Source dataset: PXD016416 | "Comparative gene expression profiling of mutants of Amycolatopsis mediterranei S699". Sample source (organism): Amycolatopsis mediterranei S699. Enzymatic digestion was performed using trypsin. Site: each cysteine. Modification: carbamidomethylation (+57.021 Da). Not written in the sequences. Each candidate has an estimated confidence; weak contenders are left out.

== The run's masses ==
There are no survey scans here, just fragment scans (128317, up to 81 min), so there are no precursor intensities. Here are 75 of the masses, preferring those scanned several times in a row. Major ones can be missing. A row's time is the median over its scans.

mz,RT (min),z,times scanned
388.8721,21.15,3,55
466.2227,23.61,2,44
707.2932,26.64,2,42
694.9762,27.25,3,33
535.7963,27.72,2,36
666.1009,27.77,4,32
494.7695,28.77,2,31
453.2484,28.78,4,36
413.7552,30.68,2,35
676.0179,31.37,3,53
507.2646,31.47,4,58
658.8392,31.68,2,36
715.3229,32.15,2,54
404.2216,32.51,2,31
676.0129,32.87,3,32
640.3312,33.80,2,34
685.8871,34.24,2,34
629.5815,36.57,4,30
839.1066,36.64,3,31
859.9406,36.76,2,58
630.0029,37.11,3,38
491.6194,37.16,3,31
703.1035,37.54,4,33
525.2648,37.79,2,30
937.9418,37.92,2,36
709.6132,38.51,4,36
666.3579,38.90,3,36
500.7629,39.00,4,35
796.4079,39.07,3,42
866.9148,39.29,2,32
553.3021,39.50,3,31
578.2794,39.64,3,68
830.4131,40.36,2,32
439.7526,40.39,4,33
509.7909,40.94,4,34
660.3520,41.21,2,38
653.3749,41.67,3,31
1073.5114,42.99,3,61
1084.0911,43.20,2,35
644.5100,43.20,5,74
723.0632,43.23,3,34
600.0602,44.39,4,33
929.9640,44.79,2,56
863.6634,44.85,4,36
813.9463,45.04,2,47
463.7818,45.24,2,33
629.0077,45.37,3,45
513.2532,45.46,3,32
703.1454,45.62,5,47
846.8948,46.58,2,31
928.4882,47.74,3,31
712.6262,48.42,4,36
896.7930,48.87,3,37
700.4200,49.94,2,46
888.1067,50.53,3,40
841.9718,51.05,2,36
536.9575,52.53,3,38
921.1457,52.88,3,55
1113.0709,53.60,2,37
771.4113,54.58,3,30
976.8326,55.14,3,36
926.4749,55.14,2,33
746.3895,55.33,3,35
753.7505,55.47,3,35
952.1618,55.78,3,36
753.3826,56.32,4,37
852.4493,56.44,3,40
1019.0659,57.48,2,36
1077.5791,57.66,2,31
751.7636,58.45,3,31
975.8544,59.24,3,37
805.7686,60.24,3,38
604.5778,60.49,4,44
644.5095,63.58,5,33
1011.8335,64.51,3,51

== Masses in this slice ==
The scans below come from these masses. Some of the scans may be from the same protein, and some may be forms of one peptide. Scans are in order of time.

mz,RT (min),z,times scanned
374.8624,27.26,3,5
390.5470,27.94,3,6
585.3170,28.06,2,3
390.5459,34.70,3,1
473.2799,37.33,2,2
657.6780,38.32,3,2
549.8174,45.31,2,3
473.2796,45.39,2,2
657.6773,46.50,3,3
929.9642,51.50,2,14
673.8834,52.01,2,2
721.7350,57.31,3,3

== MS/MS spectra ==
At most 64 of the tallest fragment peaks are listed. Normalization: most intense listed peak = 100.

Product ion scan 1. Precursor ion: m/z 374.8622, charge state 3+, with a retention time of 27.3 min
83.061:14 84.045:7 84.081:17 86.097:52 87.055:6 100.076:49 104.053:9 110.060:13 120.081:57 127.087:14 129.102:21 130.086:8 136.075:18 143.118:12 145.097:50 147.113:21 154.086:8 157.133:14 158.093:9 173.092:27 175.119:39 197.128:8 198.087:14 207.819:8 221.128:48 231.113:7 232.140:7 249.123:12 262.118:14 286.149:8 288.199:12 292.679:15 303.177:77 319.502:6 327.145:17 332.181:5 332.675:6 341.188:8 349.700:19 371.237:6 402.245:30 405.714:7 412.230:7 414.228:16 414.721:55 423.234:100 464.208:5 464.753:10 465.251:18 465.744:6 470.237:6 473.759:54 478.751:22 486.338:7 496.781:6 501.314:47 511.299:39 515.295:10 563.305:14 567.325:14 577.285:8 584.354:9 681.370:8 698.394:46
Interpretation: none found

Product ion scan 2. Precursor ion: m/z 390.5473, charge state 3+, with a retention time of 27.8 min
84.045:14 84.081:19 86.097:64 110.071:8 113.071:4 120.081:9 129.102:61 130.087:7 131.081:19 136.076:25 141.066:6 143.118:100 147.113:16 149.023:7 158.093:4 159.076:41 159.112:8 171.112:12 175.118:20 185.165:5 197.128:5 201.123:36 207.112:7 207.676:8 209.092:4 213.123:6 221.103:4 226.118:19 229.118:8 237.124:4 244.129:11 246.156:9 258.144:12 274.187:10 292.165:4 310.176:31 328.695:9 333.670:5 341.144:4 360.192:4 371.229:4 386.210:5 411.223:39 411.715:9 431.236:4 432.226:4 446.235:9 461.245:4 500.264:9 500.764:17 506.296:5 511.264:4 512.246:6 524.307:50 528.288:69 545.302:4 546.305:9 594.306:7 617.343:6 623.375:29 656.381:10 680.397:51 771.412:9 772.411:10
Interpretation: GIDLDKPNAAR (confidence 99%)
From: S-adenosyl methyltransferase (RAM_40525, A0A9R0P590)
Marked peaks: {"imm(K-NH3)": 84.08, "imm(L/I)": 86.10, "a2": 143.12, "y1-NH3": 158.09, "b2": 171.11, "y1": 175.12, "y2": 246.16, "a3": 258.14, "y6 2+": 328.70, "y7 2+": 386.21, "y4": 431.24, "y9 2+": 500.26, "y5-NH3": 511.26, "y5": 528.29, "y6": 656.38, "y7": 771.41}

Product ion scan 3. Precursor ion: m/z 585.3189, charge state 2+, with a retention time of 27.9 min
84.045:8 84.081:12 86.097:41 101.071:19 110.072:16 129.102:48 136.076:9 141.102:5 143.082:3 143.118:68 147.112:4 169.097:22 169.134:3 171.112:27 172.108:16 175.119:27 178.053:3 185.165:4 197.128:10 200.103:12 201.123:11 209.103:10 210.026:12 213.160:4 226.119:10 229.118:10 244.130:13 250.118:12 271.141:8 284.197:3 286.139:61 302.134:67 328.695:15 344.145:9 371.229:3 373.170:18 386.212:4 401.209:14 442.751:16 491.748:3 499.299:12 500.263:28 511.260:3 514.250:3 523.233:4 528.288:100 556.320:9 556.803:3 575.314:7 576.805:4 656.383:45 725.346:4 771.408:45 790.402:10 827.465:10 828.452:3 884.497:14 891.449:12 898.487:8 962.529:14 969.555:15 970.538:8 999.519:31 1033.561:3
The same neutral mass as scan 2, in a different charge state and at about the same time. Shared peaks include that scan's b2, y1, y5, y6, y6 2+, y7, y7 2+ and y9 2+.
Interpretation: GIDLDKPNAAR (confidence 99%)
From: S-adenosyl methyltransferase (RAM_40525, A0A9R0P590)
Marked peaks: {"imm(K-NH3)": 84.08, "imm(L/I)": 86.10, "int(AA)": 143.08, "a2": 143.12, "b2": 171.11, "y1": 175.12, "int(ID-CO)": 201.12, "int(ID)": 229.12, "int(DK)": 244.13, "b3": 286.14, "y6 2+": 328.70, "int(DLD)": 344.15, "y7 2+": 386.21, "y8 2+": 442.75, "y9-NH3 2+": 491.75, "y9 2+": 500.26, "y5-NH3": 511.26, "b5": 514.25, "y5": 528.29, "y10 2+": 556.80, "precursor-NH3 2+": 576.81, "y6": 656.38, "y7": 771.41, "y8": 884.50, "y9": 999.52}

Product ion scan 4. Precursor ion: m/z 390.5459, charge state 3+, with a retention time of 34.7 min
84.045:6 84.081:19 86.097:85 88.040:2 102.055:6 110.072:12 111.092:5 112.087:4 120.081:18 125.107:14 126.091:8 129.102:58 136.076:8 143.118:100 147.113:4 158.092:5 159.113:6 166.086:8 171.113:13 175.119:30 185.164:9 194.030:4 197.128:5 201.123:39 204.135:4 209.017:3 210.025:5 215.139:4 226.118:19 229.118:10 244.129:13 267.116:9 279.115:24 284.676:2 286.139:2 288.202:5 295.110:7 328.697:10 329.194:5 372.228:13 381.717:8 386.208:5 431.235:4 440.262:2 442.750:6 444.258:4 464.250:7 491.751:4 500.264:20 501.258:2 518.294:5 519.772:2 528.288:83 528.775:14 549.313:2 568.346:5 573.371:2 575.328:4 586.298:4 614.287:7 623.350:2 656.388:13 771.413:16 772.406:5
Same precursor as scan 2, but 7 min later. Shared peaks include scan 2's y1, y4, y5, y6, y6 2+, y7, y7 2+ and y9 2+.
Interpretation: GIDLDKPNAAR (confidence 99%)
From: S-adenosyl methyltransferase (RAM_40525, A0A9R0P590)
Marked peaks: {"imm(K-NH3)": 84.08, "imm(L/I)": 86.10, "imm(D)": 88.04, "imm(R-NH3)": 112.09, "a2": 143.12, "y1-NH3": 158.09, "b2": 171.11, "y1": 175.12, "int(ID-CO)": 201.12, "int(ID)": 229.12, "int(DK)": 244.13, "b3": 286.14, "y6 2+": 328.70, "y7 2+": 386.21, "y4": 431.24, "y8 2+": 442.75, "y9-NH3 2+": 491.75, "y9 2+": 500.26, "y5": 528.29, "y6": 656.39, "y7": 771.41}

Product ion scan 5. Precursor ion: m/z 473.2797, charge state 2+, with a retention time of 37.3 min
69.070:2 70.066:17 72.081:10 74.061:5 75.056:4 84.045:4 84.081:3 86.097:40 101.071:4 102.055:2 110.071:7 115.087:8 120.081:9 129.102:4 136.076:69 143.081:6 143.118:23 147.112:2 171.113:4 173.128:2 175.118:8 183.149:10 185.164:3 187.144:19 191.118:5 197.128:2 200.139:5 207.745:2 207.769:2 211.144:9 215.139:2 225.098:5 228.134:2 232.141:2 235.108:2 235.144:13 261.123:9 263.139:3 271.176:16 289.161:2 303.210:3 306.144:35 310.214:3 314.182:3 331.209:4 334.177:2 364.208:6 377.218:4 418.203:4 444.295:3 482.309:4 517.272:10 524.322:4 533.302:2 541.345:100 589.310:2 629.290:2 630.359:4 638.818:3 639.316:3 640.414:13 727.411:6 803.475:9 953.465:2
Interpretation: AAYVPLVGR (confidence 99%)
From: LexA repressor (lexA, A0A9R0NUL1)
Marked peaks: {"imm(P)": 70.07, "imm(V)": 72.08, "imm(L/I)": 86.10, "a2": 115.09, "imm(Y)": 136.08, "b2": 143.08, "y1": 175.12, "int(PL-CO)": 183.15, "int(VP)": 197.13, "int(PL)": 211.14, "y2": 232.14, "int(AY)": 235.11, "int(YV-CO)": 235.14, "int(YV)": 263.14, "y5 2+": 271.18, "b3": 306.14, "int(VPL)": 310.21, "y3-NH3": 314.18, "y3": 331.21, "int(AYV)": 334.18, "y4": 444.30, "y5-NH3": 524.32, "y5": 541.35, "y6": 640.41, "y7": 803.48}
Another precursor seems to contribute: AFPLVEGGR (2+), giving y3 289.16, y4 418.20, y5 517.27, y6 630.36, y7 727.41

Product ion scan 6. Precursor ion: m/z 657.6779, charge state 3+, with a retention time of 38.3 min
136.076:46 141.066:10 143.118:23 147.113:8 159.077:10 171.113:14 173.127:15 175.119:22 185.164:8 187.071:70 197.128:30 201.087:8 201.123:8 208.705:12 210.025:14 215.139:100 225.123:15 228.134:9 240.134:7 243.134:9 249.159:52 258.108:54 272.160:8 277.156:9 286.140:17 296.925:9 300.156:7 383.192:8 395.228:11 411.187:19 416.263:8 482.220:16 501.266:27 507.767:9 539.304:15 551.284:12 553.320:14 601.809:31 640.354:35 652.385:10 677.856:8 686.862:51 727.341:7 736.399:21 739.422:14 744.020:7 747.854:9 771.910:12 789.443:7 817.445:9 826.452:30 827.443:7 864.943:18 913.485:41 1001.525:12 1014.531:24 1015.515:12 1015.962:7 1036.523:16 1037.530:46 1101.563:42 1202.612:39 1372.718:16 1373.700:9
Interpretation: EIGEAVGLTSTSSVSHQLR (confidence 99%)
From: LexA repressor (lexA, A0A9R0NUL1)
Marked peaks: {"int(IG-CO)": 143.12, "int(IG)": 171.11, "y1": 175.12, "int(EA)": 201.09, "a2": 215.14, "b2-H2O": 225.12, "int(AVG)": 228.13, "b2": 243.13, "int(GEA)": 258.11, "a3": 272.16, "b3": 300.16, "b4-H2O": 411.19, "y3": 416.26, "b5-H2O": 482.22, "y9 2+": 507.77, "y10 2+": 551.28, "y4": 553.32, "y11 2+": 601.81, "y5": 640.35, "y13-H2O 2+": 677.86, "y13 2+": 686.86, "y14 2+": 736.40, "y6": 739.42, "y15 2+": 771.91, "y7": 826.45, "y17 2+": 864.94, "y8": 913.49, "y9": 1014.53, "y10": 1101.56, "y11": 1202.61, "y13": 1372.72}
Another precursor seems to contribute: ADVLTVYDEKGTYGDPDHIQVHR (4+), giving b2 187.07, b3 286.14, y4 539.30, y5 652.39, y6 789.44, y8 1001.53

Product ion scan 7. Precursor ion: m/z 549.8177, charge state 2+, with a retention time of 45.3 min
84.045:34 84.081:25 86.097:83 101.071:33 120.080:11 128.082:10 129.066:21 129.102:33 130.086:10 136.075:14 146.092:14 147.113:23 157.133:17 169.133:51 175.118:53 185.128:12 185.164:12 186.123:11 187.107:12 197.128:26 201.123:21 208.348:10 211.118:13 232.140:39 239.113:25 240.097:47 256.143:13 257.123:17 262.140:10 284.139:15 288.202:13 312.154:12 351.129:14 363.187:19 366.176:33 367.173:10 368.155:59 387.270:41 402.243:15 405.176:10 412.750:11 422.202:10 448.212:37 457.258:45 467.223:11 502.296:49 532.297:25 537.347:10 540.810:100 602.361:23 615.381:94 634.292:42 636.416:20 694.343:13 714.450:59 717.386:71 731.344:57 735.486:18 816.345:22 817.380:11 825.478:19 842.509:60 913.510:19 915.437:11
Interpretation: QQQVLDVIR (confidence 99%)
From: LexA repressor (lexA, A0A9R0NUL1)
Marked peaks: {"imm(Q-NH3)": 84.05, "imm(L/I)": 86.10, "a1": 101.07, "y1": 175.12, "b2-H2O": 239.11, "b2-NH3": 240.10, "b2": 257.12, "y2": 288.20, "b3-H2O": 367.17, "b3-NH3": 368.16, "y3": 387.27, "y7-H2O 2+": 412.75, "b4-NH3": 467.22, "y4": 502.30, "precursor-H2O 2+": 540.81, "y5": 615.38, "b6-H2O": 694.34, "y6": 714.45, "y7-NH3": 825.48, "y7": 842.51}
Another precursor seems to contribute: TGDKLEGDVPWTDGR (3+), giving y2 232.14, y4 448.21, y5 634.29, y6 731.34, b9 915.44

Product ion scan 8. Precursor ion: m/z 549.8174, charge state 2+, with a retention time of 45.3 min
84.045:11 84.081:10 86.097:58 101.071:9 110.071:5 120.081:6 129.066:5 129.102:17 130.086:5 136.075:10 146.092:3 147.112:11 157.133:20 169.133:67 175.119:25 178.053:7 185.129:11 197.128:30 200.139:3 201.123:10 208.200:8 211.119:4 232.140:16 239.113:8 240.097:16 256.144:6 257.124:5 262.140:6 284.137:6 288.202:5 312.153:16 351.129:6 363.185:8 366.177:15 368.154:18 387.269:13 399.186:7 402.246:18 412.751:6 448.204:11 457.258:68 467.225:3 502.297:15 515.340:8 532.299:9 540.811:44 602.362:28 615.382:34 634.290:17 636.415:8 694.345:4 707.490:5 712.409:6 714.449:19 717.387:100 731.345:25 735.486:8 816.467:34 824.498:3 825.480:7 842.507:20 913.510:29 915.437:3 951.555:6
The same precursor as scan 7 and at about the same time. The peaks in common include scan 7's b2, y1, y2, y3, y4, y5, y6 and y7.
Interpretation: QQQVLDVIR (confidence 99%)
From: LexA repressor (lexA, A0A9R0NUL1)
Marked peaks: {"imm(Q-NH3)": 84.05, "imm(L/I)": 86.10, "a1": 101.07, "y1": 175.12, "b2-H2O": 239.11, "b2-NH3": 240.10, "b2": 257.12, "y2": 288.20, "b3-NH3": 368.15, "y3": 387.27, "y7-H2O 2+": 412.75, "b4-NH3": 467.23, "y4": 502.30, "precursor-H2O 2+": 540.81, "y5": 615.38, "b6-H2O": 694.35, "y6": 714.45, "y7-H2O": 824.50, "y7-NH3": 825.48, "y7": 842.51}
Another precursor seems to contribute: LAPVDSLGAVR (2+), giving b2 185.13, y4 402.25, y6 602.36, y7 717.39, y9 913.51

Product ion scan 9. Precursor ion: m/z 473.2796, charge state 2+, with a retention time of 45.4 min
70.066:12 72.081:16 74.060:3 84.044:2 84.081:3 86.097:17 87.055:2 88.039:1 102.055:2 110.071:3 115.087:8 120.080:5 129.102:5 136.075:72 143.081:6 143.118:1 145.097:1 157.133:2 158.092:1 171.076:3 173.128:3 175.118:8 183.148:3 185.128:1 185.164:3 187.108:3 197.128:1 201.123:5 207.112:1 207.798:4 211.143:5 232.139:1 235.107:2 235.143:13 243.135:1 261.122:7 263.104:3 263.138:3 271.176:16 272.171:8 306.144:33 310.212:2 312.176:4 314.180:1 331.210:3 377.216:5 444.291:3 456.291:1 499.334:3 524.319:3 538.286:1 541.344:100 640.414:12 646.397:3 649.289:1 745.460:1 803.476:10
The same precursor as scan 5, but 8 min later. Shared peaks include that scan's y1, y2, y3, y4, y5, y5 2+, y6 and y7.
Interpretation: AAYVPLVGR (confidence 99%)
From: LexA repressor (lexA, A0A9R0NUL1)
Marked peaks: {"imm(P)": 70.07, "imm(V)": 72.08, "imm(L/I)": 86.10, "a2": 115.09, "imm(Y)": 136.08, "b2": 143.08, "y1-NH3": 158.09, "y1": 175.12, "int(PL-CO)": 183.15, "int(VP)": 197.13, "int(AY-CO)": 207.11, "int(PL)": 211.14, "y2": 232.14, "int(AY)": 235.11, "int(YV-CO)": 235.14, "int(YV)": 263.14, "y5 2+": 271.18, "b3": 306.14, "int(VPL)": 310.21, "y3-NH3": 314.18, "y3": 331.21, "y4": 444.29, "y5-NH3": 524.32, "y5": 541.34, "y6": 640.41, "y7": 803.48}

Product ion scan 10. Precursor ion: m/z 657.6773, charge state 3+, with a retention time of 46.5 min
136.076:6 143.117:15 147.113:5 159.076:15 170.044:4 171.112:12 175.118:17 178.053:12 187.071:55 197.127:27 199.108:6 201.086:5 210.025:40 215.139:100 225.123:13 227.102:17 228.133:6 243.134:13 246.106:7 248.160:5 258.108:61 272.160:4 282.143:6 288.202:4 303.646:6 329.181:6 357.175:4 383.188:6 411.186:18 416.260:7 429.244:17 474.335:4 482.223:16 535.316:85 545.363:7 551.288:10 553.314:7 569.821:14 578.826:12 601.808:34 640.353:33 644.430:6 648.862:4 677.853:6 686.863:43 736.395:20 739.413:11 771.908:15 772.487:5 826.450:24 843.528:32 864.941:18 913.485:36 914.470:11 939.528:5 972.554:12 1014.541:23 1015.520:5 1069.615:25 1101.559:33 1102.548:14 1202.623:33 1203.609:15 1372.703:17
The same precursor as scan 6, but 8 min later. The peaks in common include that scan's y10 2+, y11, y11 2+, y13, y13 2+, y14 2+, y15 2+ and y17 2+.
Interpretation: EIGEAVGLTSTSSVSHQLR (confidence 99%)
From: LexA repressor (lexA, A0A9R0NUL1)
Marked peaks: {"int(IG-CO)": 143.12, "int(GE-CO)": 159.08, "int(IG)": 171.11, "y1": 175.12, "int(GE)": 187.07, "int(EA)": 201.09, "a2": 215.14, "b2-H2O": 225.12, "int(AVG)": 228.13, "b2": 243.13, "int(GEA)": 258.11, "a3": 272.16, "b3-H2O": 282.14, "y2": 288.20, "int(GEAV)": 357.18, "b4-H2O": 411.19, "y3": 416.26, "b5-H2O": 482.22, "y10 2+": 551.29, "y4": 553.31, "y11 2+": 601.81, "y5": 640.35, "y13-H2O 2+": 677.85, "y13 2+": 686.86, "y14 2+": 736.40, "y6": 739.41, "y15 2+": 771.91, "y7": 826.45, "y17 2+": 864.94, "y8": 913.49, "y9": 1014.54, "y10": 1101.56, "y11": 1202.62, "y13": 1372.70}

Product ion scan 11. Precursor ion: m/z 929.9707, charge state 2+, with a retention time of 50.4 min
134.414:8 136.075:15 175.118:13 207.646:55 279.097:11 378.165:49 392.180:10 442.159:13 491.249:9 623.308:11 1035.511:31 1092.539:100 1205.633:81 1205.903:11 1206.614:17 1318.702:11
Interpretation: VYDYILGGQLNYAVDR (confidence 90%)
From: S-adenosyl methyltransferase (RAM_40525, A0A9R0P590)
Marked peaks: {"imm(Y)": 136.08, "y1": 175.12, "int(YD)": 279.10, "b3": 378.17, "int(DYI)": 392.18, "int(YDY)": 442.16, "y5": 623.31, "y9": 1035.51, "y10": 1092.54, "y11": 1205.63, "y12": 1318.70}

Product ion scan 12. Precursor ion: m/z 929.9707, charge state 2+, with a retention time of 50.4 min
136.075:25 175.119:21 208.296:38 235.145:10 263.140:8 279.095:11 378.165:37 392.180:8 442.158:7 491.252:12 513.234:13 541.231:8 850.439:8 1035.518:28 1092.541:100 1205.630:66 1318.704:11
The same precursor as scan 11 and at about the same time. The peaks in common include that scan's b3, y1, y9, y10, y11 and y12.
Interpretation: VYDYILGGQLNYAVDR (confidence 99%)
From: S-adenosyl methyltransferase (RAM_40525, A0A9R0P590)
Marked peaks: {"imm(Y)": 136.08, "y1": 175.12, "a2": 235.15, "b2": 263.14, "int(YD)": 279.10, "b3": 378.17, "int(DYI)": 392.18, "int(YDY)": 442.16, "a4": 513.23, "b4": 541.23, "y7": 850.44, "y9": 1035.52, "y10": 1092.54, "y11": 1205.63, "y12": 1318.70}

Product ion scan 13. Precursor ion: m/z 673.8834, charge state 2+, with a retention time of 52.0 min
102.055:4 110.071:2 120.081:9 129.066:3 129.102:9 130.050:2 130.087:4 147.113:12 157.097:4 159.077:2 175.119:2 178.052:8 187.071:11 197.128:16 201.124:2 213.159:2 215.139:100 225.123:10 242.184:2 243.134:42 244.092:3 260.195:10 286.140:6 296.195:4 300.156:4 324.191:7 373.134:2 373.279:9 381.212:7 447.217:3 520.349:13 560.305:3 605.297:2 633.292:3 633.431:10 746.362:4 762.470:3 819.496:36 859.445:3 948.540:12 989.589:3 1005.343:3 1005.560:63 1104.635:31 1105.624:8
Interpretation: EIVGEGELFLLK (confidence 99%)
From: LexA repressor (lexA, A0A9R0NUL1)
Marked peaks: {"a1": 102.06, "imm(F)": 120.08, "y1-H2O": 129.10, "y1-NH3": 130.09, "y1": 147.11, "int(VG)": 157.10, "int(GE-CO)": 159.08, "int(GE)": 187.07, "int(IV)": 213.16, "a2": 215.14, "b2-H2O": 225.12, "y2-H2O": 242.18, "b2": 243.13, "int(GEG)": 244.09, "y2": 260.20, "int(VGE)": 286.14, "int(GEL)": 300.16, "b3-H2O": 324.19, "int(GEGE)": 373.13, "y3": 373.28, "b4-H2O": 381.21, "y4": 520.35, "y5": 633.43, "y6": 762.47, "y7": 819.50, "y8": 948.54, "y9": 1005.56, "y10": 1104.64}

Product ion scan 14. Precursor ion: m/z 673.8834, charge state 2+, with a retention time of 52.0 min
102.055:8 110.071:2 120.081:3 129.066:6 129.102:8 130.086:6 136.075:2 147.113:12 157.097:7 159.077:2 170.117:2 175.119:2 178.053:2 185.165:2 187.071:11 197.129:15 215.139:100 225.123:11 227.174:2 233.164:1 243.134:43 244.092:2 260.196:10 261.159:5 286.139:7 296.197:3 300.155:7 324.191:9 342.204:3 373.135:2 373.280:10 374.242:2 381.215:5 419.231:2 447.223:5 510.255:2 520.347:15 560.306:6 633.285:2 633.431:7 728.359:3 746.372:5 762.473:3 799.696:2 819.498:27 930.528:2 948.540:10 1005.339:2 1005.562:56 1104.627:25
The same precursor as scan 13 and at about the same time. The peaks in common include scan 13's y3, y4, y5, y6, y7, y8, y9 and y10.
Interpretation: EIVGEGELFLLK (confidence 99%)
From: LexA repressor (lexA, A0A9R0NUL1)
Marked peaks: {"a1": 102.06, "imm(F)": 120.08, "y1-H2O": 129.10, "y1-NH3": 130.09, "y1": 147.11, "int(VG)": 157.10, "int(GE-CO)": 159.08, "int(GE)": 187.07, "a2": 215.14, "b2-H2O": 225.12, "int(LL)": 227.17, "int(LF-CO)": 233.16, "b2": 243.13, "int(GEG)": 244.09, "y2": 260.20, "int(LF)": 261.16, "int(VGE)": 286.14, "int(GEL)": 300.16, "b3-H2O": 324.19, "b3": 342.20, "int(GEGE)": 373.14, "y3": 373.28, "int(LFL)": 374.24, "b4-H2O": 381.22, "int(GELF)": 447.22, "b5-H2O": 510.26, "y4": 520.35, "y5": 633.43, "y6": 762.47, "y7": 819.50, "y8-H2O": 930.53, "y8": 948.54, "y9": 1005.56, "y10": 1104.63}

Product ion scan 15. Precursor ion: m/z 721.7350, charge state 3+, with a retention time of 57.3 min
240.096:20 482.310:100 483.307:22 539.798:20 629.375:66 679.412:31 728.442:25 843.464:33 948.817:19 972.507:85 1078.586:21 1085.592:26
Interpretation: IAAGGPVLAEQAIEDVFPLPR (confidence 90%)
From: LexA repressor (lexA, A0A9R0NUL1)
Marked peaks: {"y4": 482.31, "y5": 629.38, "b8": 679.41, "y6": 728.44, "y7": 843.46, "y8": 972.51, "b12": 1078.59, "y9": 1085.59}

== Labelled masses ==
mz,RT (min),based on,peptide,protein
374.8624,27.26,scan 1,no label,-
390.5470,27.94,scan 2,GIDLDKPNAAR,S-adenosyl methyltransferase (A0A9R0P590)
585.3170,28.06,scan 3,GIDLDKPNAAR,S-adenosyl methyltransferase (A0A9R0P590)
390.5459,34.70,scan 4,GIDLDKPNAAR,S-adenosyl methyltransferase (A0A9R0P590)
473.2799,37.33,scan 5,AAYVPLVGR,lexA
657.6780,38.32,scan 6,EIGEAVGLTSTSSVSHQLR,lexA
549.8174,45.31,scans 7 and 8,QQQVLDVIR,lexA
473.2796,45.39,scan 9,AAYVPLVGR,lexA
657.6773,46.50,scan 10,EIGEAVGLTSTSSVSHQLR,lexA
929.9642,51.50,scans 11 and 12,VYDYILGGQLNYAVDR,S-adenosyl methyltransferase (A0A9R0P590)
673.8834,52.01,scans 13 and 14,EIVGEGELFLLK,lexA
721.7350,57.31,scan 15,IAAGGPVLAEQAIEDVFPLPR,lexA

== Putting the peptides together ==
- Scans 2, 3, 4, 11 and 12: 2 peptides of S-adenosyl methyltransferase (RAM_40525, A0A9R0P590). These scans cover residues 10-36 of its 268 residues.
- Scans 5, 6, 7, 8, 9, 10, 13, 14 and 15: 5 peptides of LexA repressor (lexA, A0A9R0NUL1). These scans cover residues 37-45, 59-77 and 119-160 of its 241 residues.